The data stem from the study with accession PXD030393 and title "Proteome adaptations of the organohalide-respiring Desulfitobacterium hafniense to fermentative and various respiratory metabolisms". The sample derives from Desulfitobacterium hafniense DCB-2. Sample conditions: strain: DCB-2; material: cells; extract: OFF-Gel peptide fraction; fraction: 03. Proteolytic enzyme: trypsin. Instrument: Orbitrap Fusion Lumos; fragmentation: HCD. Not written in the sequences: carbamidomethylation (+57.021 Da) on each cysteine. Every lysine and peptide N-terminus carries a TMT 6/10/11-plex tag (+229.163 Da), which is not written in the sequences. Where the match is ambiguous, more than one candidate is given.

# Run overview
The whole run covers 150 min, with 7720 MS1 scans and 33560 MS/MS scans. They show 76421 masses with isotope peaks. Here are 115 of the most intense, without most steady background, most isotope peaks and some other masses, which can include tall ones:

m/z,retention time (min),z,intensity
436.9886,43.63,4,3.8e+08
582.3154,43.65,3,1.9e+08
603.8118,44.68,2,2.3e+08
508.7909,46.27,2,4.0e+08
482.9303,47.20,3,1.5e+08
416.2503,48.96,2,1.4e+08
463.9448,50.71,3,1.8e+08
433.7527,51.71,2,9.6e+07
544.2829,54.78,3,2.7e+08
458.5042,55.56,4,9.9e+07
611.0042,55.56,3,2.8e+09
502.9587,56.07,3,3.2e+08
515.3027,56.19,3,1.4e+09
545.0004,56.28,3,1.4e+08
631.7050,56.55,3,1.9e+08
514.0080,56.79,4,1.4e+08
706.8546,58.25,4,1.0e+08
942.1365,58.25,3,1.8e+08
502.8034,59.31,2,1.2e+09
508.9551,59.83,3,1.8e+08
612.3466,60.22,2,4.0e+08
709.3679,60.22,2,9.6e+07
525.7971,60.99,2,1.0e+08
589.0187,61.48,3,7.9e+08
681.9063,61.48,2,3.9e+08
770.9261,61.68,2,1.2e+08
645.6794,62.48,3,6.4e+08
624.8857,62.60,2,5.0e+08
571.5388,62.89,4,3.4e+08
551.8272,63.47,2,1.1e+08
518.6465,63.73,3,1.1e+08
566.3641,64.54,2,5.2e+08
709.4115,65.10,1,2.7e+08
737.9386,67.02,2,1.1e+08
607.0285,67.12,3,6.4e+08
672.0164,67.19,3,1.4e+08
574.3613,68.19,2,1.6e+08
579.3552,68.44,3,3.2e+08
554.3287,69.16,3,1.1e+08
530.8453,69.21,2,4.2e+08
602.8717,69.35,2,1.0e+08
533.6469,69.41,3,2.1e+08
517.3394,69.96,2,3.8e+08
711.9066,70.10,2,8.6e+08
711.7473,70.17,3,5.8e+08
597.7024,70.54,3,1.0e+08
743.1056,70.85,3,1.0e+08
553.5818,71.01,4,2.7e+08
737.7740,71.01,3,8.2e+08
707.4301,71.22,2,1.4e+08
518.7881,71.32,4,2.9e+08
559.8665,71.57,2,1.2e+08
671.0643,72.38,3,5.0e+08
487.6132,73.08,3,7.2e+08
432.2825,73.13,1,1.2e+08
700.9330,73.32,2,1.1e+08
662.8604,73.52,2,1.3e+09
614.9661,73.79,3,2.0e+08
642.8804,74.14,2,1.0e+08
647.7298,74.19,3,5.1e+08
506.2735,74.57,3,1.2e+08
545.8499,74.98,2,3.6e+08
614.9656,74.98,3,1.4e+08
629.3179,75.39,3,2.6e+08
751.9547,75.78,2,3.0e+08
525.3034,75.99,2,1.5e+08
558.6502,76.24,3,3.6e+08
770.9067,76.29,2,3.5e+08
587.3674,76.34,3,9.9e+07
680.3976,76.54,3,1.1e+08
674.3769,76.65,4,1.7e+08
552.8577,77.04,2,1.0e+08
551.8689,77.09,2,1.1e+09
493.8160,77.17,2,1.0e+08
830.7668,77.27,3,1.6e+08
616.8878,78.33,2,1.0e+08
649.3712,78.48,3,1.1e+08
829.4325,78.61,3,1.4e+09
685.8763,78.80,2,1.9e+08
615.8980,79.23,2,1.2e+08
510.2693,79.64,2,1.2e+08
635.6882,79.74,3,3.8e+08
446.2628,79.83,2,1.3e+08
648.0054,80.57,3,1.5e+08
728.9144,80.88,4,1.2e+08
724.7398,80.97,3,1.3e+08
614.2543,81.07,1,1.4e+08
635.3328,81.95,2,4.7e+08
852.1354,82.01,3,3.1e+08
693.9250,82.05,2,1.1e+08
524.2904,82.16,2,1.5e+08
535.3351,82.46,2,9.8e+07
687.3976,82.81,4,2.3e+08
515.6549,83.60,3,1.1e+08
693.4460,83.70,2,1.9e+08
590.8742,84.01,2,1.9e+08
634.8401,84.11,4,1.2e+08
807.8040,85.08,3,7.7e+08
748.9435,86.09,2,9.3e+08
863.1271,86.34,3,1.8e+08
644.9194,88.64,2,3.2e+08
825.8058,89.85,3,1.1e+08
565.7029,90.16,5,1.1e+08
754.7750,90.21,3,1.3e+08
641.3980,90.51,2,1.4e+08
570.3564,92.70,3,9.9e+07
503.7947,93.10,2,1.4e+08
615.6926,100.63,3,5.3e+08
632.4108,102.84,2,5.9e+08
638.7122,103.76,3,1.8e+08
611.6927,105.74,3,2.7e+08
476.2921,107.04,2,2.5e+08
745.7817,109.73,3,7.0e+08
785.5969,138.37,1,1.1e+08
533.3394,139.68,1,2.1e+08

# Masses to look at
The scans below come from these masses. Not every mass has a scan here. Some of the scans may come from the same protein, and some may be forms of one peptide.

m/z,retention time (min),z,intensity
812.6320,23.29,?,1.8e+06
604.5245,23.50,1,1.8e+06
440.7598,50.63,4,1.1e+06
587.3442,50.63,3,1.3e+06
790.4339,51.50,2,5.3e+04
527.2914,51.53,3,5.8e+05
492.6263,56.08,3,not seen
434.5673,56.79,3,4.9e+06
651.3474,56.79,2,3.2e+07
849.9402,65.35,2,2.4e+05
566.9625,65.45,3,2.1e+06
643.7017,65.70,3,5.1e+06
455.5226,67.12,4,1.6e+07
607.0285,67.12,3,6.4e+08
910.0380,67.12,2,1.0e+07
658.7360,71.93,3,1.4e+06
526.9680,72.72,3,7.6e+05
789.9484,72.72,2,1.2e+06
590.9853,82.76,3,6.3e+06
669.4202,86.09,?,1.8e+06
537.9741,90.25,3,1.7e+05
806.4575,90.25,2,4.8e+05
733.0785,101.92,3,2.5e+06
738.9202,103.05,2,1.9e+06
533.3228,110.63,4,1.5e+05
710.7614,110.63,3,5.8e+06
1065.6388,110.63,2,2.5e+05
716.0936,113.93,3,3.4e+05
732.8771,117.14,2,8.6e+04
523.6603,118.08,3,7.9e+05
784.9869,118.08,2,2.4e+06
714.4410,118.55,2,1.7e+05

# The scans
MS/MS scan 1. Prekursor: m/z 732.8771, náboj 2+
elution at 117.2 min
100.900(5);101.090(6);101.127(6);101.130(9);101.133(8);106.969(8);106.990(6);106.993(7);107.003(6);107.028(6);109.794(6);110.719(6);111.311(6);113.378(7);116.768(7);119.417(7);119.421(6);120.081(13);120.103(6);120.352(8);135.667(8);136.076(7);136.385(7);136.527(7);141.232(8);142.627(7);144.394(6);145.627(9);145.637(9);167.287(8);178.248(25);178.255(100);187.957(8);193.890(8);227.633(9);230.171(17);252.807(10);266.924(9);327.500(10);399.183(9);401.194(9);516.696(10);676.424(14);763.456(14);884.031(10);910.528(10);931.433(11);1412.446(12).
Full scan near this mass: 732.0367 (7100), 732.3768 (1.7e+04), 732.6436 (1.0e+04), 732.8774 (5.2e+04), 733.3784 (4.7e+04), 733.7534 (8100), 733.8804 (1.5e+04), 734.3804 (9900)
Peak labels: 676.42: b_4; 763.46: b_5 +S; 910.53: b_6 +F; 120.08: imm F; 136.08: imm Y; 230.17: tag ion
Possible identities:
#1 ILGYSFM[Oxidation]QNF	55%
Protein: Global transcriptional regulator CodY (codY, B8FRG7), if the peptide is right

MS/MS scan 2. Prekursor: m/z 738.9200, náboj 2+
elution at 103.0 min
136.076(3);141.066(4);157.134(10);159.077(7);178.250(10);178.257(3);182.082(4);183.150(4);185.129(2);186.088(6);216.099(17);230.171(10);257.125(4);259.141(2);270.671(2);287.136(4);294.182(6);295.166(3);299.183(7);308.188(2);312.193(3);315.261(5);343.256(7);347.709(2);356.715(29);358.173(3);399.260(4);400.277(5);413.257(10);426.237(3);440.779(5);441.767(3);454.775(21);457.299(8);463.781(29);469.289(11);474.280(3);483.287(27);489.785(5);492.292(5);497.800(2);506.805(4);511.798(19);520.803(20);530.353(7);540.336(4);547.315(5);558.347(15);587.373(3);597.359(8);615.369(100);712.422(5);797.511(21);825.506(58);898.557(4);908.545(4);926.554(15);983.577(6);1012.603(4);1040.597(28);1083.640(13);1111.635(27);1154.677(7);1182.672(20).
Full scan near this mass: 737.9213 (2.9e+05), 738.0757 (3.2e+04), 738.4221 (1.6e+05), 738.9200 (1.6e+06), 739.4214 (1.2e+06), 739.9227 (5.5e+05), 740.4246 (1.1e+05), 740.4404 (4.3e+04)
Peak labels: 182.08: y_1 +Y; 295.17: y_2 +I; 343.26: b_1 +I; 400.28: b_2 +G; 457.30: b_3 +G; 558.35: b_4 +T; 615.37: b_5 +G; 712.42: b_6 +P; 825.51: b_7 +L; 926.55: b_8 +T; 983.58: b_9 +G; 1040.60: b_10 +G; 1111.64: b_11 +A; 1182.67: b_12 +A; 540.34: b_4-H2O; 597.36: b_5-H2O; 908.55: b_8-H2O; 315.26: a_1; 530.35: a_4; 587.37: a_5; 797.51: a_7; 898.56: a_8; 1012.60: a_10; 1083.64: a_11; 1154.68: a_12; 141.07: int. GT-H2O; 157.13: int. AI-CO; 159.08: int. GT; 185.13: int. AI; 186.09: int. GGA; 216.10: int. GGT; 257.13: int. GGAA; 287.14: int. TGGA; 294.18: int. PLT-H2O; 312.19: int. PLT; 426.24: int. PLTGG; 136.08: imm Y; 230.17: tag ion
Possible identities:
#1 IGGTGPLTGGAAIY	99%
Protein: Extracellular ligand-binding receptor (Dhaf_4926, B8G0I4)

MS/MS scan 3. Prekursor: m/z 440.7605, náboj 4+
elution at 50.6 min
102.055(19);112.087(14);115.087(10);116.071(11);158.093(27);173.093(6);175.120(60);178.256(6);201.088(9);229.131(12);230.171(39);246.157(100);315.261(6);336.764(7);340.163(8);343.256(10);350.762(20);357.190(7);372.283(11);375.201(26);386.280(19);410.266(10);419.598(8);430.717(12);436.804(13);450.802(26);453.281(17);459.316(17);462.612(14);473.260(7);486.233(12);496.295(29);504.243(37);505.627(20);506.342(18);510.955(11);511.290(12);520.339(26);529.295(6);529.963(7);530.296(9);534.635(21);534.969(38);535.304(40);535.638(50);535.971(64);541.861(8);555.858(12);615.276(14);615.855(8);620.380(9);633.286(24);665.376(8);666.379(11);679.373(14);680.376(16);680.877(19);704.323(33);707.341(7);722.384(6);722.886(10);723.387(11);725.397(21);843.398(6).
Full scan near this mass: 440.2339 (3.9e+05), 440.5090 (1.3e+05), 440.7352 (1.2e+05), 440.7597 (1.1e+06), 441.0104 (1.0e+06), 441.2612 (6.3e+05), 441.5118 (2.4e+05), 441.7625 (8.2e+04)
Peak labels: 175.12: y_1 +R; 246.16: y_2 +A; 375.20: y_3 +E; 504.24: y_4 +E; 633.29: y_5 +E; 704.32: y_6 +A; 430.72: y_7(2+) +R; 473.26: y_10(3+) +KAE; 343.26: b_1 +I; 350.76: b_2(2+) +K; 386.28: b_3(2+) +A; 450.80: b_4(2+) +E; 419.60: b_7(3+) +RAE; 462.61: b_8(3+) +E; 505.63: b_9(3+) +E; 158.09: y_1-NH3; 229.13: y_2-NH3; 357.19: y_3-H2O; 486.23: y_4-H2O; 615.28: y_5-H2O; 843.40: y_7-NH3; 520.34: b_5-NH3(2+); 555.86: b_6-NH3(2+); 620.38: b_7-NH3(2+); 315.26: a_1; 173.09: int. AE-CO; 201.09: int. AE; 102.06: imm E; 112.09: imm R-NH3; 230.17: tag ion
Possible identities:
#1 IKAERAEEEAR	99%
Protein: Global transcriptional regulator CodY (codY, B8FRG7)

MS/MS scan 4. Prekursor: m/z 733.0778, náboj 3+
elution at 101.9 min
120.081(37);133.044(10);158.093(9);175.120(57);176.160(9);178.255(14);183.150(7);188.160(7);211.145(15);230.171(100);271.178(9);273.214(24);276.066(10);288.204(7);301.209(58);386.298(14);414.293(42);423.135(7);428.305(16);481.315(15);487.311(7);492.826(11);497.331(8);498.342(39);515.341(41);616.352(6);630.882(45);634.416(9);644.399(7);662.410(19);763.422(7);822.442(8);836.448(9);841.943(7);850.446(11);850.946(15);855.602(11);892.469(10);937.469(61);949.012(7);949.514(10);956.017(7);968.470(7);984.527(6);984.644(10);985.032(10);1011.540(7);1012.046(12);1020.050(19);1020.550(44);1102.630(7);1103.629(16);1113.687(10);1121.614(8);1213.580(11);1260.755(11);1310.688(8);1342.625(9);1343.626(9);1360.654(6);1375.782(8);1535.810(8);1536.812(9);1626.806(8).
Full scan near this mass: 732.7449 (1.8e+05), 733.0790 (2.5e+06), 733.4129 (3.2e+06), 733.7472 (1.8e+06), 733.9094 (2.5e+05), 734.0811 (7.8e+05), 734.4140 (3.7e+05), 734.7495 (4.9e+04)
Peak labels: 175.12: y_1 +R; 288.20: y_2 +L; 498.34: y_4 +PL; 855.60: y_5 +K; 428.31: y_5(2+); 984.64: y_6 +E; 492.83: y_6(2+); 1113.69: y_7 +E; 1260.76: y_8 +F; 630.88: y_8(2+); 1375.78: y_9 +D; 1535.81: y_10 +C; 841.94: y_11(2+) +F; 892.47: y_12(2+) +T; 949.01: y_13(2+) +I; 301.21: b_1 +A; 414.29: b_2 +I; 515.34: b_3 +T; 662.41: b_4 +F; 822.44: b_5 +C; 937.47: b_6 +D; 1213.58: b_8 +FE; 1342.63: b_9 +E; 850.45: b_10(2+) +K; 158.09: y_1-NH3; 271.18: y_2-NH3; 481.32: y_4-NH3; 497.33: b_3-H2O; 644.40: b_4-H2O; 273.21: a_1; 386.30: a_2; 634.42: a_4; 183.15: int. PL-CO; 211.15: int. PL; 276.07: int. CD; 423.14: int. FCD; 487.31: int. EK; 616.35: int. EEK; 763.42: int. FEEK; 120.08: imm F; 133.04: imm C(cam); 230.17: tag ion; 850.95: b_10(2+) isotope; 949.51: y_13(2+) isotope; 1343.63: b_9 isotope; 1536.81: y_10 isotope
Possible identities:
#1 AITFCDFEEKPLLR	99%
Protein: DEAD/DEAH box helicase domain protein (Dhaf_1595, B8FPB9)

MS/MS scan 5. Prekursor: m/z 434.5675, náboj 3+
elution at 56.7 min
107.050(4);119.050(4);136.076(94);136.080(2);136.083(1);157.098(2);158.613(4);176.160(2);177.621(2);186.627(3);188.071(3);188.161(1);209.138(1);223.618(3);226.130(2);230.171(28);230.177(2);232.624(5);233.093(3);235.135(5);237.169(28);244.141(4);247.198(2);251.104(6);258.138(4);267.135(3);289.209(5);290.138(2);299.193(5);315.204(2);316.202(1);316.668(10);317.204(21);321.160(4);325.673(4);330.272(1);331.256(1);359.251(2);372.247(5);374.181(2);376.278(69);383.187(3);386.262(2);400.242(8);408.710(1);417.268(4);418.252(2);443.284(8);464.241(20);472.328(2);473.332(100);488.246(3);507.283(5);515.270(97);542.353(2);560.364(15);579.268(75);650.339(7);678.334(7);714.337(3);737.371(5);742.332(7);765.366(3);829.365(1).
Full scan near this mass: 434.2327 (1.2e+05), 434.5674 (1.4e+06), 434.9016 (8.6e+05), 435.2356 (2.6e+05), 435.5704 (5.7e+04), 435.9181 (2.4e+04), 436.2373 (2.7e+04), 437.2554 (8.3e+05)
Peak labels: 376.28: y_1 +K; 473.33: y_2 +P; 237.17: y_2(2+); 560.36: y_3 +S; 317.20: b_1 +S; 464.24: b_2 +M[Oxidation]; 579.27: b_3 +D; 742.33: b_4 +Y; 829.37: b_5 +S; 359.25: y_1-NH3; 542.35: y_3-H2O; 400.24: b_2-CH4SO; 515.27: b_3-CH4SO; 678.33: b_4-CH4SO; 765.37: b_5-CH4SO; 289.21: a_1; 714.34: a_4; 233.09: int. YS-H2O; 251.10: int. YS; 136.08: imm Y; 230.17: tag ion
Possible identities:
#1 SM[Oxidation]DYSPK	99%
Protein: Extracellular ligand-binding receptor (Dhaf_4926, B8G0I4)

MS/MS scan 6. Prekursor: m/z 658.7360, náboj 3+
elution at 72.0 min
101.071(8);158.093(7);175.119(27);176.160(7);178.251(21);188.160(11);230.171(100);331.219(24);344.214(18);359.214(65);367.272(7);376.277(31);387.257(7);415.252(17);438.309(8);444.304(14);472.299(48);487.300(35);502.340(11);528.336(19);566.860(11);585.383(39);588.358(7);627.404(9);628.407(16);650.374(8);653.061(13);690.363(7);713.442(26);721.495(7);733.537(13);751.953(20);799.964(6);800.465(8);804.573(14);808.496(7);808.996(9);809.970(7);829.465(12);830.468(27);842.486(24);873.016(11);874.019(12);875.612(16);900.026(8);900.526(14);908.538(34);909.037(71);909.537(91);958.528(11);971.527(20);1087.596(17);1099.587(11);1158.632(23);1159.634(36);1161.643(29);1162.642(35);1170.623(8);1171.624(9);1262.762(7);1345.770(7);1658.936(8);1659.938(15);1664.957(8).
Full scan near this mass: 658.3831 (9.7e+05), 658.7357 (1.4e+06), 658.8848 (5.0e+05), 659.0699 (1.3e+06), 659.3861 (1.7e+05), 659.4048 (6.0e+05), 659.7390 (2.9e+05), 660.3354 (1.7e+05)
Peak labels: 376.28: y_1 +K; 733.54: y_2 +K; 367.27: y_2(2+); 804.57: y_3 +A; 875.61: y_4 +A; 438.31: y_4(2+); 502.34: y_5(2+) +Q; 566.86: y_6(2+) +E; 751.95: y_9(2+) +LQE; 808.50: y_10(2+) +I; 359.21: b_1 +E; 472.30: b_2 +I; 585.38: b_3 +L; 713.44: b_4 +Q; 842.49: b_5 +E; 971.53: b_6 +E; 1099.59: b_7 +Q; 1170.62: b_8 +A; 799.96: b_10(2+) +AK; 331.22: a_1; 444.30: a_2; 653.06: precursor-NH3(3+); 101.07: imm Q; 230.17: tag ion; 800.47: b_10(2+) isotope; 809.00: y_10(2+) isotope; 1171.62: b_8 isotope
Possible identities:
#1 EILQEEQAAKK	99%
Protein: 4-hydroxy-3-methylbut-2-enyl diphosphate reductase (ispH, B8G2Q3)

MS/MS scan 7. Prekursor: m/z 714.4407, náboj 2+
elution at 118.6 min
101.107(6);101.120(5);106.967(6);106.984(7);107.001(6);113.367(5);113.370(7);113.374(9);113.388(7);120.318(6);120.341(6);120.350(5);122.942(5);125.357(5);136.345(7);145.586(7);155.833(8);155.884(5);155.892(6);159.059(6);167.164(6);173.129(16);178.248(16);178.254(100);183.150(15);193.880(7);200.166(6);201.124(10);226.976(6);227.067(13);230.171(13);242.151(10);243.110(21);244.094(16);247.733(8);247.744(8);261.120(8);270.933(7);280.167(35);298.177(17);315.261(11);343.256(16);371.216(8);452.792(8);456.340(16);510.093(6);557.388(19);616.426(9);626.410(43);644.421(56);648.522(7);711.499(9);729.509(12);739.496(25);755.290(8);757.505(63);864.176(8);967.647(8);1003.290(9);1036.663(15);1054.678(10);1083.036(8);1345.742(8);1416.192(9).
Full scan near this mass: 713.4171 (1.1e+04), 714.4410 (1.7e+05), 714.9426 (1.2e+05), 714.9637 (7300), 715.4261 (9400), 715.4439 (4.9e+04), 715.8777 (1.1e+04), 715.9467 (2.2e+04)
Peak labels: 261.12: y_2 +QN; 343.26: b_1 +I; 456.34: b_2 +I; 557.39: b_3 +T; 644.42: b_4 +S; 757.51: b_5 +I; 967.65: b_7 +PL; 1054.68: b_8 +S; 243.11: y_2-H2O; 244.09: y_2-NH3; 626.41: b_4-H2O; 739.50: b_5-H2O; 1036.66: b_8-H2O; 315.26: a_1; 616.43: a_4; 729.51: a_5; 280.17: int. SIP-H2O; 298.18: int. SIP; 230.17: tag ion
Possible identities:
#1 IITSIPLSLQN	99%
Protein: Xanthine/uracil/vitamin C permease (Dhaf_4073, B8FT66)

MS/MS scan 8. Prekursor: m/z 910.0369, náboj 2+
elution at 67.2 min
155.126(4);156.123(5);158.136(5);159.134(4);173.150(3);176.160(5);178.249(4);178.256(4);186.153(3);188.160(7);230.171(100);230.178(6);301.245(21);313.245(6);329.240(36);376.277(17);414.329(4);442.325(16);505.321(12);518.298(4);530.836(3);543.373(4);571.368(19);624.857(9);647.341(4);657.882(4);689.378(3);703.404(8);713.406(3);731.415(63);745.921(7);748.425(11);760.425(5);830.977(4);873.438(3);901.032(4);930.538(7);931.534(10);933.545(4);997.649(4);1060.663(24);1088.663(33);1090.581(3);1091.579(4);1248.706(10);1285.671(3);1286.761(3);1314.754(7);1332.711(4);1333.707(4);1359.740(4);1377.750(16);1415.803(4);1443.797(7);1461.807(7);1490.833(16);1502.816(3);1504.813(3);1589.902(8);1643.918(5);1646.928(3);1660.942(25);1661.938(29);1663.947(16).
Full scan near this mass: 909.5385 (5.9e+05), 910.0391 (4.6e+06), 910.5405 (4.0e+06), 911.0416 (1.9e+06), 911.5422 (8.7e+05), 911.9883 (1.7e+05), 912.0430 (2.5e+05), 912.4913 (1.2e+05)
Peak labels: 376.28: y_1 +K; 505.32: y_2 +E; 731.42: y_4 +PE; 1248.71: y_6 +CK; 624.86: y_6(2+); 1377.75: y_7 +E; 689.38: y_7(2+); 1490.83: y_8 +I; 745.92: y_8(2+); 329.24: b_1 +V; 442.33: b_2 +I; 571.37: b_3 +E; 1088.66: b_5 +CK; 1314.75: b_7 +PE; 657.88: b_7(2+); 1443.80: b_8 +E; 713.41: y_4-H2O; 1359.74: y_7-H2O; 301.25: a_1; 414.33: a_2; 543.37: a_3; 1060.66: a_5; 1286.76: a_7; 1415.80: a_8; 901.03: precursor-H2O(2+); 518.30: int. CK; 647.34: int. ECK; 760.43: int. IECK; 230.17: tag ion
Possible identities:
#1 VIECKPEEK	99%
Protein: 4-hydroxy-3-methylbut-2-enyl diphosphate reductase (ispH, B8G2Q3)

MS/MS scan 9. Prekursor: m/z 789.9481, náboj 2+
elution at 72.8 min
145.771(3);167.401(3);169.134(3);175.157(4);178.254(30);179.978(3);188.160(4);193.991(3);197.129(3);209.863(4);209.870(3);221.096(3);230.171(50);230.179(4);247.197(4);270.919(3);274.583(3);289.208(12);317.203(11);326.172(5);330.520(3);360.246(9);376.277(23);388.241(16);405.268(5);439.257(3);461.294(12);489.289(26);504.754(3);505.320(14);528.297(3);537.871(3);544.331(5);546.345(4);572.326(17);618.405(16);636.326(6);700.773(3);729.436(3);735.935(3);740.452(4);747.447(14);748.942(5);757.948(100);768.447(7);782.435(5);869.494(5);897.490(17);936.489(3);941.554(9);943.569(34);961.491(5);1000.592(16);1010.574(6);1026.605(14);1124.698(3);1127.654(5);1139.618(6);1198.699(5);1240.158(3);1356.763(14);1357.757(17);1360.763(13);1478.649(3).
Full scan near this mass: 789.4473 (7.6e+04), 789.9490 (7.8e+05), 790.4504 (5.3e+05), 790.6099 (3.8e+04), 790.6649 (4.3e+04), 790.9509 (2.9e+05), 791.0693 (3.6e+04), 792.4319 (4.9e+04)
Peak labels: 376.28: y_1 +K; 505.32: y_2 +E; 618.41: y_3 +I; 747.45: y_4 +E; 943.57: y_6 +PV; 317.20: b_1 +S; 388.24: b_2 +A; 489.29: b_3 +T; 636.33: b_4 +M[Oxidation]; 961.49: b_7 +PVE; 729.44: y_4-H2O; 1026.61: y_7-CH4SO; 1127.65: y_8-CH4SO; 1198.70: y_9-CH4SO; 572.33: b_4-CH4SO; 768.45: b_6-CH4SO; 897.49: b_7-CH4SO; 1010.57: b_8-CH4SO; 1139.62: b_9-CH4SO; 289.21: a_1; 360.25: a_2; 461.29: a_3; 757.95: precursor-CH4SO(2+); 326.17: int. PVE; 439.26: int. PVEI; 230.17: tag ion
Possible identities:
#1 SATM[Oxidation]PVEIEK	99%
Protein: DEAD/DEAH box helicase domain protein (Dhaf_1595, B8FPB9)

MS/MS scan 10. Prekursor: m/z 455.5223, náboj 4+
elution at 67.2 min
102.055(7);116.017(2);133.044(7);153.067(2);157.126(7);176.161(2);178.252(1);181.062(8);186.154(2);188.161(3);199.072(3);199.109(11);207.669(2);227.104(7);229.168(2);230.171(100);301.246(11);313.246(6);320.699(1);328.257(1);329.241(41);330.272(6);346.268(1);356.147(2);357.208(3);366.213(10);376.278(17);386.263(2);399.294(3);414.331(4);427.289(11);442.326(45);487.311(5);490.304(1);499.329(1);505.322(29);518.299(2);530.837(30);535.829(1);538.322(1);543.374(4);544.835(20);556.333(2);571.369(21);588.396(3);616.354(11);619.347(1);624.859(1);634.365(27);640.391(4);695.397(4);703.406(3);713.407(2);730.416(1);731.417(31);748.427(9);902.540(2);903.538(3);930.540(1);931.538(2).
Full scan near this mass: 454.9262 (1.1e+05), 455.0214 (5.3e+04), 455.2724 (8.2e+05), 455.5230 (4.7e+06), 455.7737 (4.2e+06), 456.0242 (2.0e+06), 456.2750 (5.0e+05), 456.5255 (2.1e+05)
Same neutral mass as scan 8, in a different charge state and at about the same time. Shared peaks include scan 8's b_1, b_2, b_3, y_1, y_2, y_4 and y_6(2+).
Peak labels: 376.28: y_1 +K; 505.32: y_2 +E; 634.37: y_3 +E; 731.42: y_4 +P; 366.21: y_4(2+); 624.86: y_6(2+) +CK; 329.24: b_1 +V; 442.33: b_2 +I; 571.37: b_3 +E; 544.84: b_5(2+) +CK; 487.31: y_2-H2O; 616.35: y_3-H2O; 713.41: y_4-H2O; 357.21: y_4-H2O(2+); 535.83: b_5-H2O(2+); 301.25: a_1; 414.33: a_2; 543.37: a_3; 199.11: int. PE-CO; 227.10: int. PE; 356.15: int. PEE; 490.30: int. CK-CO; 518.30: int. CK; 102.06: imm E; 133.04: imm C(cam); 230.17: tag ion
Possible identities:
#1 VIECKPEEK	99%
Protein: 4-hydroxy-3-methylbut-2-enyl diphosphate reductase (ispH, B8G2Q3)

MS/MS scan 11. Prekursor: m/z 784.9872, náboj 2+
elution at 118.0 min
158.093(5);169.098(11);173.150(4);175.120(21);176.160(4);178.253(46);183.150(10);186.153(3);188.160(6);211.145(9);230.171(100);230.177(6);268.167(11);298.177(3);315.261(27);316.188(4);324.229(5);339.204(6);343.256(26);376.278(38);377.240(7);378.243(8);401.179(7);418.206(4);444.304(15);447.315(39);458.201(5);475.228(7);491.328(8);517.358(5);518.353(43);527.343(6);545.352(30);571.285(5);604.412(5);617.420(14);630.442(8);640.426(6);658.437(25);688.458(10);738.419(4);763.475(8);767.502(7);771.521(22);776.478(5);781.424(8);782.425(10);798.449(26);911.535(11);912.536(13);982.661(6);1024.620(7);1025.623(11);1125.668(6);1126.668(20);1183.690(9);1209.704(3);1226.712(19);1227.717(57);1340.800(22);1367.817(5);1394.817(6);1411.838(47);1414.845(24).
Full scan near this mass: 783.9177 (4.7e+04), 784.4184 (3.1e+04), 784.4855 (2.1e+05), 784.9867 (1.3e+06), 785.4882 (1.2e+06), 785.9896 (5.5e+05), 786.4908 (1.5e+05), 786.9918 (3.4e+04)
Peak labels: 175.12: y_1 +R; 418.21: y_4 +GGE; 475.23: y_5 +G; 798.45: y_8 +PIL; 911.54: y_9 +L; 1024.62: y_10 +I; 1125.67: y_11 +T; 1226.71: y_12 +T; 343.26: b_1 +I; 444.30: b_2 +T; 545.35: b_3 +T; 658.44: b_4 +I; 771.52: b_5 +L; 158.09: y_1-NH3; 401.18: y_4-NH3; 458.20: y_5-NH3; 571.29: y_6-NH3; 781.42: y_8-NH3; 527.34: b_3-H2O; 640.43: b_4-H2O; 315.26: a_1; 517.36: a_3; 630.44: a_4; 776.48: precursor-NH3(2+); 298.18: int. TTI-H2O; 316.19: int. TTI; 324.23: int. ILP; 230.17: tag ion
Possible identities:
#1 ITTILPILGGGER	99%
Protein: Global transcriptional regulator CodY (codY, B8FRG7)

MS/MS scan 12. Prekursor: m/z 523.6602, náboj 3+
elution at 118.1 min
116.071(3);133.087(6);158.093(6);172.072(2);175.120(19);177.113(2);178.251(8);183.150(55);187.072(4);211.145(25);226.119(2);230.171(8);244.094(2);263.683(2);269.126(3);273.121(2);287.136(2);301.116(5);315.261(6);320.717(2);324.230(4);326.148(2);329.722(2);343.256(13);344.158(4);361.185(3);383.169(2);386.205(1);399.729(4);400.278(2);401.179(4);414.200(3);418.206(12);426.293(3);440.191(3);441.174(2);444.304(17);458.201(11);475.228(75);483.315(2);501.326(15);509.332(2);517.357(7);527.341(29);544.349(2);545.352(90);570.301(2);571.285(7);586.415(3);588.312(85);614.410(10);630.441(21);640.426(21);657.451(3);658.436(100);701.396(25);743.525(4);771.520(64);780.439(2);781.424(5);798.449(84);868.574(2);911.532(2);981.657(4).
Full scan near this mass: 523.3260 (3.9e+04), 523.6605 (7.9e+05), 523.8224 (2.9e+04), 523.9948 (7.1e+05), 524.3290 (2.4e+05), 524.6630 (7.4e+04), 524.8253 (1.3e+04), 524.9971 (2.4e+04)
The same neutral mass as scan 11, in a different charge state and at about the same time. Recurring here: that scan's b_3, b_4, b_5, y_1, y_4, y_5, y_8 and y_9.
Peak labels: 175.12: y_1 +R; 361.19: y_3 +GE; 418.21: y_4 +G; 475.23: y_5 +G; 588.31: y_6 +L; 701.40: y_7 +I; 798.45: y_8 +P; 399.73: y_8(2+); 911.53: y_9 +L; 343.26: b_1 +I; 444.30: b_2 +T; 545.35: b_3 +T; 658.44: b_4 +I; 771.52: b_5 +L; 868.57: b_6 +P; 981.66: b_7 +I; 158.09: y_1-NH3; 287.14: y_2-NH3; 344.16: y_3-NH3; 401.18: y_4-NH3; 458.20: y_5-NH3; 570.30: y_6-H2O; 571.29: y_6-NH3; 780.44: y_8-H2O; 781.42: y_8-NH3; 426.29: b_2-H2O; 527.34: b_3-H2O; 640.43: b_4-H2O; 315.26: a_1; 517.36: a_3; 630.44: a_4; 743.53: a_5; 172.07: int. GGG; 183.15: int. LP-CO; 187.07: int. GE; 211.15: int. LP; 244.09: int. GGE; 301.12: int. GGGE; 324.23: int. ILP; 230.17: tag ion
Possible identities:
#1 ITTILPILGGGER	99%
Protein: Global transcriptional regulator CodY (codY, B8FRG7)

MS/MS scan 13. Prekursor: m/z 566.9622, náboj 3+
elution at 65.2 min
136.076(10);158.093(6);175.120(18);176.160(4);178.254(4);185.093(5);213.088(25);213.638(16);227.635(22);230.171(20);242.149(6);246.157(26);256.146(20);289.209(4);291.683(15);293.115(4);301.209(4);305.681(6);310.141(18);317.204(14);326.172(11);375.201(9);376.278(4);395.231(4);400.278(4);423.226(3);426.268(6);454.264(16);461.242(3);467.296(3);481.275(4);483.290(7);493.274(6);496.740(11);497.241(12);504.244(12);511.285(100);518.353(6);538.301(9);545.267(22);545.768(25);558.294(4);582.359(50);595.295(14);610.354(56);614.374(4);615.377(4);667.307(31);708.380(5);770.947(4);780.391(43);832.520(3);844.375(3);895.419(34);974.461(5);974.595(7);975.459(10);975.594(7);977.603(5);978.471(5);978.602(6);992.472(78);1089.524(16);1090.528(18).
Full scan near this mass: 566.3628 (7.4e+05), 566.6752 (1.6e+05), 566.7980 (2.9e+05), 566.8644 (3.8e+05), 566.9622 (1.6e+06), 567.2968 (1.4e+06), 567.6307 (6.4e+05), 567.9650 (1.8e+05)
Peak labels: 175.12: y_1 +R; 246.16: y_2 +A; 375.20: y_3 +E; 504.24: y_4 +E; 667.31: y_5 +Y; 780.39: y_6 +I; 895.42: y_7 +D; 992.47: y_8 +P; 496.74: y_8(2+); 1089.52: y_9 +P; 545.27: y_9(2+); 317.20: b_1 +S; 454.26: b_2 +H; 227.64: b_2(2+); 511.29: b_3 +G; 256.15: b_3(2+); 610.35: b_4 +V; 305.68: b_4(2+); 158.09: y_1-NH3; 974.46: y_8-H2O; 493.27: b_3-H2O; 289.21: a_1; 426.27: a_2; 483.29: a_3; 582.36: a_4; 185.09: int. PD-CO; 213.09: int. PD; 293.12: int. YE; 310.14: int. PPD; 326.17: int. PDI; 423.23: int. PPDI; 136.08: imm Y; 230.17: tag ion; 497.24: y_8(2+) isotope; 545.77: y_9(2+) isotope; 1090.53: y_9 isotope
Possible identities:
#1 SHGVPPDIYEEAR	99%
Protein: 4-hydroxy-3-methylbut-2-enyl diphosphate reductase (ispH, B8G2Q3)

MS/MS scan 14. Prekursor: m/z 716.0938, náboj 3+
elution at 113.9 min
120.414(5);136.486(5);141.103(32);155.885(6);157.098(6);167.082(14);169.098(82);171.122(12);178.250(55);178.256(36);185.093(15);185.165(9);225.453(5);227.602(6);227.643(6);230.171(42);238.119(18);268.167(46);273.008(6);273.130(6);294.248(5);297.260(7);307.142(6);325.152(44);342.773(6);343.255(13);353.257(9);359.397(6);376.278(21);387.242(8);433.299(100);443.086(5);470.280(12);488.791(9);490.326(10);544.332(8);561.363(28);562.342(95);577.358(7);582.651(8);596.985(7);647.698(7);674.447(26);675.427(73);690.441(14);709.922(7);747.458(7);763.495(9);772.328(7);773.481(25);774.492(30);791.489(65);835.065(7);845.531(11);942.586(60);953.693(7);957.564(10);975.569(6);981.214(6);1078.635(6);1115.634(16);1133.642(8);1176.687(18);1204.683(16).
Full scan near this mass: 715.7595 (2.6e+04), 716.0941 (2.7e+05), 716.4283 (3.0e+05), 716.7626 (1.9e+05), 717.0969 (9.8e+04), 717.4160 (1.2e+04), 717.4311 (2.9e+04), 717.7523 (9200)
Peak labels: none
Possible identities: no confident match

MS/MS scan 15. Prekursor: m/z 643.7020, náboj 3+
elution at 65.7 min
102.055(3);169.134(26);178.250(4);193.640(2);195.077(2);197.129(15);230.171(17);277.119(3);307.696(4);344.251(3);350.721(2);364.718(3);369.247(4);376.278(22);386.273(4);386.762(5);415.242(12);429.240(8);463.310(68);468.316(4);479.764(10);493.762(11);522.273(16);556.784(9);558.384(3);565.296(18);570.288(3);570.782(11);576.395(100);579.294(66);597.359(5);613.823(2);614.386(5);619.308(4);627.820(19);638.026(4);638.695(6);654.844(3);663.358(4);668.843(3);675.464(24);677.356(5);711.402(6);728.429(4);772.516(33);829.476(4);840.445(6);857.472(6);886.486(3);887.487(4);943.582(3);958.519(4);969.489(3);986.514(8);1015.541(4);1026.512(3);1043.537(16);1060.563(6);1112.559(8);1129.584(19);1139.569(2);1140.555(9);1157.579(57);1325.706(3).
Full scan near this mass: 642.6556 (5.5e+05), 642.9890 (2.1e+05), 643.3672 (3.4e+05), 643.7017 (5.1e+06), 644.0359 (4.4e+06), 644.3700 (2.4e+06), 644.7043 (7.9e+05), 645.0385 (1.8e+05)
Peak labels: 376.28: y_1 +K; 463.31: y_2 +S; 576.40: y_3 +L; 675.46: y_4 +V; 772.52: y_5 +P; 386.76: y_5(2+); 943.58: y_7 +GN; 386.27: b_1 +R; 193.64: b_1(2+); 614.39: b_3 +VE; 307.70: b_3(2+); 728.43: b_4 +N; 364.72: b_4(2+); 857.47: b_5 +E; 429.24: b_5(2+); 986.51: b_6 +E; 493.76: b_6(2+); 1043.54: b_7 +G; 522.27: b_7(2+); 1157.58: b_8 +N; 579.29: b_8(2+); 627.82: b_9(2+) +P; 677.36: b_10(2+) +V; 558.38: y_3-H2O; 468.32: b_2-NH3; 597.36: b_3-NH3; 711.40: b_4-NH3; 840.45: b_5-NH3; 969.49: b_6-NH3; 1026.51: b_7-NH3; 1139.57: b_8-H2O; 1140.56: b_8-NH3; 570.29: b_8-H2O(2+); 570.78: b_8-NH3(2+); 619.31: b_9-NH3(2+); 668.84: b_10-NH3(2+); 829.48: a_5; 958.52: a_6; 1015.54: a_7; 1129.58: a_8; 638.03: precursor-NH3(3+); 169.13: int. PV-CO; 197.13: int. PV; 102.06: imm E; 230.17: tag ion
Possible identities:
#1 RVENEEGNPVLSK	99%
Protein: 4-hydroxy-3-methylbut-2-enyl diphosphate reductase (ispH, B8G2Q3)

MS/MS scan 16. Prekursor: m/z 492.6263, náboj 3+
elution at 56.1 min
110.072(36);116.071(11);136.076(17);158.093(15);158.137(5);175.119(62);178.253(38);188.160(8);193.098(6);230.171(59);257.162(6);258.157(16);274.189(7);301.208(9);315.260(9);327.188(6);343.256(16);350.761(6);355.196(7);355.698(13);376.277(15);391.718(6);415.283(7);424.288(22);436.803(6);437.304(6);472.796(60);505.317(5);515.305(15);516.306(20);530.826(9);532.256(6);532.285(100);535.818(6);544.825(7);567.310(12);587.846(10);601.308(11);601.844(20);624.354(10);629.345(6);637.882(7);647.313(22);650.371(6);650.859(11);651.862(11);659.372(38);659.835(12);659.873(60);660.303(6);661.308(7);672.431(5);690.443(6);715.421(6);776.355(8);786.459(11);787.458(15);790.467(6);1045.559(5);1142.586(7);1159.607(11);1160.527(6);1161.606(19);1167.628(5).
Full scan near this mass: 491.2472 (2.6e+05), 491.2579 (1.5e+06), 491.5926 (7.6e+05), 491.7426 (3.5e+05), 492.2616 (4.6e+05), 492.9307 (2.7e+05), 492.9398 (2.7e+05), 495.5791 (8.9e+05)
Peak labels: 175.12: y_1 +R; 274.19: y_2 +V; 532.29: y_5 +GSN; 647.31: y_6 +N[Deamidated]; 776.36: y_7 +E; 567.31: y_8(2+) +K; 343.26: b_1 +L; 350.76: b_2(2+) +K; 415.28: b_3(2+) +E; 472.80: b_4(2+) +N[Deamidated]; 544.83: b_6(2+) +GS; 601.84: b_7(2+) +N; 158.09: y_1-NH3; 257.16: y_2-NH3; 535.82: b_6-H2O(2+); 315.26: a_1; 230.17: tag ion
Possible identities:
#1 LKEN[Deamidated]GSNVR	99%
Protein: Xanthine/uracil/vitamin C permease (Dhaf_4073, B8FT66)

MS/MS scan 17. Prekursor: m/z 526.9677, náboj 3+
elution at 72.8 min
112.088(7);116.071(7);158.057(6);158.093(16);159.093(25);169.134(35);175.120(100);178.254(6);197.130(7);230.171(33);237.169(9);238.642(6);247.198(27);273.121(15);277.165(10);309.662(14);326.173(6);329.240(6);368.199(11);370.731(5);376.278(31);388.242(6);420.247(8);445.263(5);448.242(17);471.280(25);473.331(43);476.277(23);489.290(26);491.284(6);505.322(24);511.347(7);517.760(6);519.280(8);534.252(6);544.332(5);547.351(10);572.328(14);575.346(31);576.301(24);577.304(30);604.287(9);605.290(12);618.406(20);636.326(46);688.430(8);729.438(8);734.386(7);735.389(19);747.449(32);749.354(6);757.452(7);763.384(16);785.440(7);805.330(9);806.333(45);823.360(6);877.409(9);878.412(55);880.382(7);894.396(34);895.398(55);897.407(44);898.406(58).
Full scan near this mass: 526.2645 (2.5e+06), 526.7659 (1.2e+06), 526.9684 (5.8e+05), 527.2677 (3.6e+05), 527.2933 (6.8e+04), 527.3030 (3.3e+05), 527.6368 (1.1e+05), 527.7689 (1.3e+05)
Same neutral mass as scan 9, in a different charge state and at about the same time. Shared peaks include that scan's b_2, b_3, b_4, y_1, y_2, y_3 and y_4.
Peak labels: 376.28: y_1 +K; 505.32: y_2 +E; 618.41: y_3 +I; 747.45: y_4 +E; 388.24: b_2 +SA; 489.29: b_3 +T; 636.33: b_4 +M[Oxidation]; 729.44: y_4-H2O; 471.28: b_3-H2O; 572.33: b_4-CH4SO; 230.17: tag ion
Possible identities:
#1 SATM[Oxidation]PVEIEK	99%
Protein: DEAD/DEAH box helicase domain protein (Dhaf_1595, B8FPB9)

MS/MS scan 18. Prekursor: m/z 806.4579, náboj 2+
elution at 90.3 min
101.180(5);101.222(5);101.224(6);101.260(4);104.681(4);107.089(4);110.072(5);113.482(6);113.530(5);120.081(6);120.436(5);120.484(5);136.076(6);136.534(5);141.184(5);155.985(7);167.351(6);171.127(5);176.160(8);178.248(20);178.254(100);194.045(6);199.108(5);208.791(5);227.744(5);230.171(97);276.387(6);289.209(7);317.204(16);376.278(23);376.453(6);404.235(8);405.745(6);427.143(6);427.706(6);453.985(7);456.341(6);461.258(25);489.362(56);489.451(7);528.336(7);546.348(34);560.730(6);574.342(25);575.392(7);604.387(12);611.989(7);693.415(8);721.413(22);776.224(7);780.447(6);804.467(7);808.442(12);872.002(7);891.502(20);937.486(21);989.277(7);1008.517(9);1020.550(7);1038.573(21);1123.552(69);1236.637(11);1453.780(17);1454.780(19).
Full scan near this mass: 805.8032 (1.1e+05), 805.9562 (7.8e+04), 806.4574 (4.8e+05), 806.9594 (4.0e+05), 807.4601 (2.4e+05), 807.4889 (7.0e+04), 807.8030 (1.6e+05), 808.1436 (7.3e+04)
Peak labels: 376.28: y_1 +K; 489.36: y_2 +L; 604.39: y_3 +D; 804.47: y_5 +EA; 891.50: y_6 +S; 1038.57: y_7 +F; 317.20: b_1 +S; 404.24: b_2 +S; 461.26: b_3 +G; 574.34: b_4 +I; 721.41: b_5 +F; 808.44: b_6 +S; 937.49: b_7 +E; 1008.52: b_8 +A; 1123.55: b_9 +D; 1236.64: b_10 +L; 289.21: a_1; 546.35: a_4; 693.42: a_5; 780.45: a_6; 120.08: imm F; 230.17: tag ion
Possible identities:
#1 SSGIFSEADLK	99%
Protein: Xanthine/uracil/vitamin C permease (Dhaf_4073, B8FT66)

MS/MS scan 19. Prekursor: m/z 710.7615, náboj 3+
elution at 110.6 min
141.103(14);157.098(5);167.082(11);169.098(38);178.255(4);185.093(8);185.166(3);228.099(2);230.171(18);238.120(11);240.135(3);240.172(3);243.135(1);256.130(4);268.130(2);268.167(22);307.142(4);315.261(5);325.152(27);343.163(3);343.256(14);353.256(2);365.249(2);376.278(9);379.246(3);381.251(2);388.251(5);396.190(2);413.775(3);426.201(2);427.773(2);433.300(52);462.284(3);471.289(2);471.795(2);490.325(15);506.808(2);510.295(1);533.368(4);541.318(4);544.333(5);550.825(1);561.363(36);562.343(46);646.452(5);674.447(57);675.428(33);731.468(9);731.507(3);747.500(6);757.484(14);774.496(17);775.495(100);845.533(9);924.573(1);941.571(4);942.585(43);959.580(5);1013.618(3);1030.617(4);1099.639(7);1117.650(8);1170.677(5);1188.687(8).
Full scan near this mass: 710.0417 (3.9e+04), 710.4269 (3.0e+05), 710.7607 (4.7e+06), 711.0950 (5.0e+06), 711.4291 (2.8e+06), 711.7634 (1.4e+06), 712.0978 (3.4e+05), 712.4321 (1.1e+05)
Peak labels: 376.28: y_1 +K; 433.30: y_2 +G; 562.34: y_3 +E; 675.43: y_4 +I; 774.50: y_5 +V; 845.53: y_6 +A; 942.59: y_7 +P; 471.80: y_7(2+); 1013.62: y_8 +A; 343.26: b_1 +I; 490.33: b_2 +F; 561.36: b_3 +A; 674.45: b_4 +L; 775.50: b_5 +T; 959.58: b_7 +PS; 1030.62: b_8 +A; 1117.65: b_9 +S; 1188.69: b_10 +A; 544.33: y_3-H2O; 924.57: y_7-H2O; 757.48: b_5-H2O; 941.57: b_7-H2O; 1099.64: b_9-H2O; 1170.68: b_10-H2O; 315.26: a_1; 533.37: a_3; 646.45: a_4; 747.50: a_5; 141.10: int. AP-CO; 157.10: int. PS-CO; 167.08: int. PS-H2O; 169.10: int. AP; 185.09: int. PS; 238.12: int. PSA-H2O; 240.14: int. APA; 243.14: int. IE; 256.13: int. PSA; 268.17: int. PAV; 343.16: int. PSAS; 381.25: int. PAVI; 510.30: int. PAVIE; 230.17: tag ion
Possible identities:
#1 IFALTPSASAPAVIEGK	99%
Protein: Extracellular ligand-binding receptor (Dhaf_4926, B8G0I4)

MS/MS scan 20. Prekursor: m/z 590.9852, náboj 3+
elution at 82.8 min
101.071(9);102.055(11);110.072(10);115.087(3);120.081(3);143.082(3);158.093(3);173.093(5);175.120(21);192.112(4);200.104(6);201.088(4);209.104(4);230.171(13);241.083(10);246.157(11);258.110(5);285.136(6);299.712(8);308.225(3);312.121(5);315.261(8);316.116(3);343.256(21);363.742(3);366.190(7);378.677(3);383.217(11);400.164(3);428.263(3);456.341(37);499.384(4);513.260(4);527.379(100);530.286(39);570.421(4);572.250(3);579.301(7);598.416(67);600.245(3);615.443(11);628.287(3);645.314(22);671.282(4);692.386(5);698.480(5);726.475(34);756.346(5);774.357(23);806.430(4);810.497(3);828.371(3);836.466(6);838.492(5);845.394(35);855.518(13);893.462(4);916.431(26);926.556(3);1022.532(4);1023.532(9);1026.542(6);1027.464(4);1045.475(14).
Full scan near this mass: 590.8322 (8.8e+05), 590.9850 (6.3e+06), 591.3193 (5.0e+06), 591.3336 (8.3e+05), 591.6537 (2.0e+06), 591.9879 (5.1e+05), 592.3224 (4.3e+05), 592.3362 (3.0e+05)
Peak labels: 175.12: y_1 +R; 246.16: y_2 +A; 383.22: y_3 +H; 192.11: y_3(2+); 530.29: y_4 +F; 645.31: y_5 +D; 774.36: y_6 +E; 845.39: y_7 +A; 916.43: y_8 +A; 1045.48: y_9 +E; 343.26: b_1 +I; 456.34: b_2 +L; 527.38: b_3 +A; 598.42: b_4 +A; 726.48: b_5 +Q; 855.52: b_6 +E; 926.56: b_7 +A; 158.09: y_1-NH3; 366.19: y_3-NH3; 513.26: y_4-NH3; 628.29: y_5-NH3; 756.35: y_6-H2O; 378.68: y_6-H2O(2+); 828.37: y_7-NH3; 1027.46: y_9-H2O; 838.49: b_6-NH3; 315.26: a_1; 499.38: a_3; 570.42: a_4; 698.48: a_5; 115.09: int. AA-CO; 143.08: int. AA; 173.09: int. EA-CO; 200.10: int. AQ; 201.09: int. EA; 209.10: int. HA; 258.11: int. QE; 285.14: int. FH; 316.12: int. AED; 400.16: int. DFH; 101.07: imm Q; 102.06: imm E; 110.07: imm H; 120.08: imm F; 230.17: tag ion
Possible identities:
#1 ILAAQEAAEDFHAR	99%
Protein: tRNA pseudouridine synthase A (truA, B8FTY6)

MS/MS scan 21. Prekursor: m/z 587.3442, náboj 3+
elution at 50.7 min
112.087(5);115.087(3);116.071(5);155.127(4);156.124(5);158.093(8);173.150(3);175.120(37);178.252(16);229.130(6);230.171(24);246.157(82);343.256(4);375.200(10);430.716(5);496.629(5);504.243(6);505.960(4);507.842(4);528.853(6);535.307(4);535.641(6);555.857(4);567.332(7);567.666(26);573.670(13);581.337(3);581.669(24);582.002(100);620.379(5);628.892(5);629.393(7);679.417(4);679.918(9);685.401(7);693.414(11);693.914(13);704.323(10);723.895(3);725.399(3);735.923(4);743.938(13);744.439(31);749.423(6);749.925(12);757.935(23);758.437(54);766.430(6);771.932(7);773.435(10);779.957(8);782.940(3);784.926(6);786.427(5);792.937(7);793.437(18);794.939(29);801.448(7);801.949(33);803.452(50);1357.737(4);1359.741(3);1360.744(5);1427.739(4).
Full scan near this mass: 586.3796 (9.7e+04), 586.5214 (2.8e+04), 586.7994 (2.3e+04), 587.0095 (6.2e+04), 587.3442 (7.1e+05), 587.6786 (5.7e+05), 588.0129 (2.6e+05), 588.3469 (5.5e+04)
The same neutral mass as scan 3, at another charge and at about the same time. Recurring here: scan 3's b_1, y_1, y_2, y_3, y_4, y_6 and y_7(2+).
Peak labels: 175.12: y_1 +R; 246.16: y_2 +A; 375.20: y_3 +E; 504.24: y_4 +E; 704.32: y_6 +AE; 430.72: y_7(2+) +R; 343.26: b_1 +I; 528.85: b_5(2+); 628.89: b_7(2+) +AE; 693.41: b_8(2+) +E; 757.94: b_9(2+) +E; 158.09: y_1-NH3; 229.13: y_2-NH3; 555.86: b_6-NH3(2+); 620.38: b_7-NH3(2+); 749.42: b_9-NH3(2+); 581.34: precursor-H2O(3+); 581.67: precursor-NH3(3+); 112.09: imm R-NH3; 230.17: tag ion; 629.39: b_7(2+) isotope; 693.91: b_8(2+) isotope; 749.93: b_9-NH3(2+) isotope
Possible identities:
#1 IKAERAEEEAR	99%
Protein: Global transcriptional regulator CodY (codY, B8FRG7)

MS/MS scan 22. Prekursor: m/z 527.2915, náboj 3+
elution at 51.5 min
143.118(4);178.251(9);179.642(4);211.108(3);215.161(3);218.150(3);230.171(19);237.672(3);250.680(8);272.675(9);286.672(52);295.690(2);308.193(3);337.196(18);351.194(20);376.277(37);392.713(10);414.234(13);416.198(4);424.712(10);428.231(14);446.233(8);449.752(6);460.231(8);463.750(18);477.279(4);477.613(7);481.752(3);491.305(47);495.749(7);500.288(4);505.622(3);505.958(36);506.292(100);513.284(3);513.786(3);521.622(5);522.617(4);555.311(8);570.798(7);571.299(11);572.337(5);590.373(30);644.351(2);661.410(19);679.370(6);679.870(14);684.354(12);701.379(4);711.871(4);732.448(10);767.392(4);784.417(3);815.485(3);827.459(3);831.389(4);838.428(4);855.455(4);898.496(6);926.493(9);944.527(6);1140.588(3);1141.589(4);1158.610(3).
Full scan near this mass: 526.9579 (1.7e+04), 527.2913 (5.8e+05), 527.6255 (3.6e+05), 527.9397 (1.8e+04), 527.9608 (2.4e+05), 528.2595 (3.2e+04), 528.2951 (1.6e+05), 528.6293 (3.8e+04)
Peak labels: 376.28: y_1 +K; 491.31: y_2 +D; 590.37: y_3 +V; 295.69: y_3(2+); 661.41: y_4 +A; 732.45: y_5 +A; 572.34: b_3 +RAD; 286.67: b_3(2+); 701.38: b_4 +E; 351.19: b_4(2+); 424.71: b_5(2+) +M[Oxidation]; 460.23: b_6(2+) +A; 495.75: b_7(2+) +A; 815.49: y_6-CH4SO; 944.53: y_7-CH4SO; 555.31: b_3-NH3; 684.35: b_4-NH3; 784.42: b_5-CH4SO; 831.39: b_5-NH3; 416.20: b_5-NH3(2+); 855.46: b_6-CH4SO; 926.49: b_7-CH4SO; 1140.59: b_9-CH4SO; 505.96: precursor-CH4SO(3+); 230.17: tag ion; 1141.59: b_9-CH4SO isotope
Possible identities:
#1 RADEM[Oxidation]AAVDK	99%
Protein: 4-hydroxy-3-methylbut-2-enyl diphosphate reductase (ispH, B8G2Q3)

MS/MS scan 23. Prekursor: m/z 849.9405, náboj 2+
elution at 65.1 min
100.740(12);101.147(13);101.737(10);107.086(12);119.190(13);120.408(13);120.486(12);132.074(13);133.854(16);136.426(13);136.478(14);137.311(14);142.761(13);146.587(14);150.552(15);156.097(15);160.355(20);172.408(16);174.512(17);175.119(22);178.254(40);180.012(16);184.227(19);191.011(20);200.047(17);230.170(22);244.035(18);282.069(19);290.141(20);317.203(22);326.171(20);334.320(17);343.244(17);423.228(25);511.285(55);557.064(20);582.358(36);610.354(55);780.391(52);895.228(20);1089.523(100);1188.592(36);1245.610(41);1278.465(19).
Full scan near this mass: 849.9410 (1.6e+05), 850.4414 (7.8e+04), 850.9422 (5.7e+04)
The same neutral mass as scan 13, at another charge and at about the same time. Shared peaks include scan 13's b_1, b_3, b_4, y_1, y_6 and y_9.
Peak labels: 175.12: y_1 +R; 780.39: y_6; 1089.52: y_9 +PPD; 1188.59: y_10 +V; 1245.61: y_11 +G; 317.20: b_1 +S; 511.29: b_3 +HG; 610.35: b_4 +V; 582.36: a_4; 326.17: int. PDI; 423.23: int. PPDI; 230.17: tag ion
Possible identities:
#1 SHGVPPDIYEEAR	99%
Protein: 4-hydroxy-3-methylbut-2-enyl diphosphate reductase (ispH, B8G2Q3)

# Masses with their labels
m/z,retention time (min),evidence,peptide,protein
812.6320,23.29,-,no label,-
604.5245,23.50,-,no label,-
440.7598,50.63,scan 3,IKAERAEEEAR,codY
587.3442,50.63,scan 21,IKAERAEEEAR,codY
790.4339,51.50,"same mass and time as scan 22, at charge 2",RADEM[Oxidation]AAVDK,ispH
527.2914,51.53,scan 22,RADEM[Oxidation]AAVDK,ispH
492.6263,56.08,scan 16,LKEN[Deamidated]GSNVR,Xanthine/uracil/vitamin C permease (B8FT66)
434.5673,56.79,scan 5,SM[Oxidation]DYSPK,Extracellular ligand-binding receptor (B8G0I4)
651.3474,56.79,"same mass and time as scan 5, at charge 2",SM[Oxidation]DYSPK,Extracellular ligand-binding receptor (B8G0I4)
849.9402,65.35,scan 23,SHGVPPDIYEEAR,ispH
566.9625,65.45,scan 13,SHGVPPDIYEEAR,ispH
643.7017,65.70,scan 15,RVENEEGNPVLSK,ispH
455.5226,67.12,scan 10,VIECKPEEK,ispH
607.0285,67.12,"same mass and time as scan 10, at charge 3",VIECKPEEK,ispH
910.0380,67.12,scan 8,VIECKPEEK,ispH
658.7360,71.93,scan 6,EILQEEQAAKK,ispH
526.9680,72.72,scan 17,SATM[Oxidation]PVEIEK,DEAD/DEAH box helicase domain protein (B8FPB9)
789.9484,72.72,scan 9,SATM[Oxidation]PVEIEK,DEAD/DEAH box helicase domain protein (B8FPB9)
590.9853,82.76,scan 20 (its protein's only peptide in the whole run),ILAAQEAAEDFHAR,truA (rests on one peptide)
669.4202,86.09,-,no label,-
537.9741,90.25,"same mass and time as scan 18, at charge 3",SSGIFSEADLK,Xanthine/uracil/vitamin C permease (B8FT66)
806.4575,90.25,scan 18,SSGIFSEADLK,Xanthine/uracil/vitamin C permease (B8FT66)
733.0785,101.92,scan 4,AITFCDFEEKPLLR,DEAD/DEAH box helicase domain protein (B8FPB9)
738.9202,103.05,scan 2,IGGTGPLTGGAAIY,Extracellular ligand-binding receptor (B8G0I4)
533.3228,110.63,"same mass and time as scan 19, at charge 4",IFALTPSASAPAVIEGK,Extracellular ligand-binding receptor (B8G0I4)
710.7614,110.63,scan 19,IFALTPSASAPAVIEGK,Extracellular ligand-binding receptor (B8G0I4)
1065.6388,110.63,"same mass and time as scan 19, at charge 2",IFALTPSASAPAVIEGK,Extracellular ligand-binding receptor (B8G0I4)
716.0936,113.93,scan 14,no label,-
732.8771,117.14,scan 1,ILGYSFM[Oxidation]QNF (uncertain),"codY, if the peptide is right"
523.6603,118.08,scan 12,ITTILPILGGGER,codY
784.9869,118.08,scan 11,ITTILPILGGGER,codY
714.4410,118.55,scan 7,IITSIPLSLQN,Xanthine/uracil/vitamin C permease (B8FT66)

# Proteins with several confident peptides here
- Scans 2, 5 and 19: 3 peptides of Extracellular ligand-binding receptor (Dhaf_4926, B8G0I4). These scans cover residues 49-62, 135-151 and 257-263 of its 396 residues.
- Scans 3, 11, 12 and 21: 2 peptides of Global transcriptional regulator CodY (codY, B8FRG7). These scans cover residues 112-124 and 159-169 of its 262 residues. Scan 1 may belong here too.
- Scans 4, 9 and 17: 2 peptides of DEAD/DEAH box helicase domain protein (Dhaf_1595, B8FPB9). These scans cover residues 190-199 and 348-361 of its 428 residues.
- Scans 6, 8, 10, 13, 15, 22 and 23: 5 peptides of 4-hydroxy-3-methylbut-2-enyl diphosphate reductase (ispH, B8G2Q3). These scans cover residues 71-83, 354-366, 368-377, 451-461 and 610-618 of its 661 residues.
- Scans 7, 16 and 18: 3 peptides of Xanthine/uracil/vitamin C permease (Dhaf_4073, B8FT66). These scans cover residues 7-15, 122-132 and 294-304 of its 470 residues.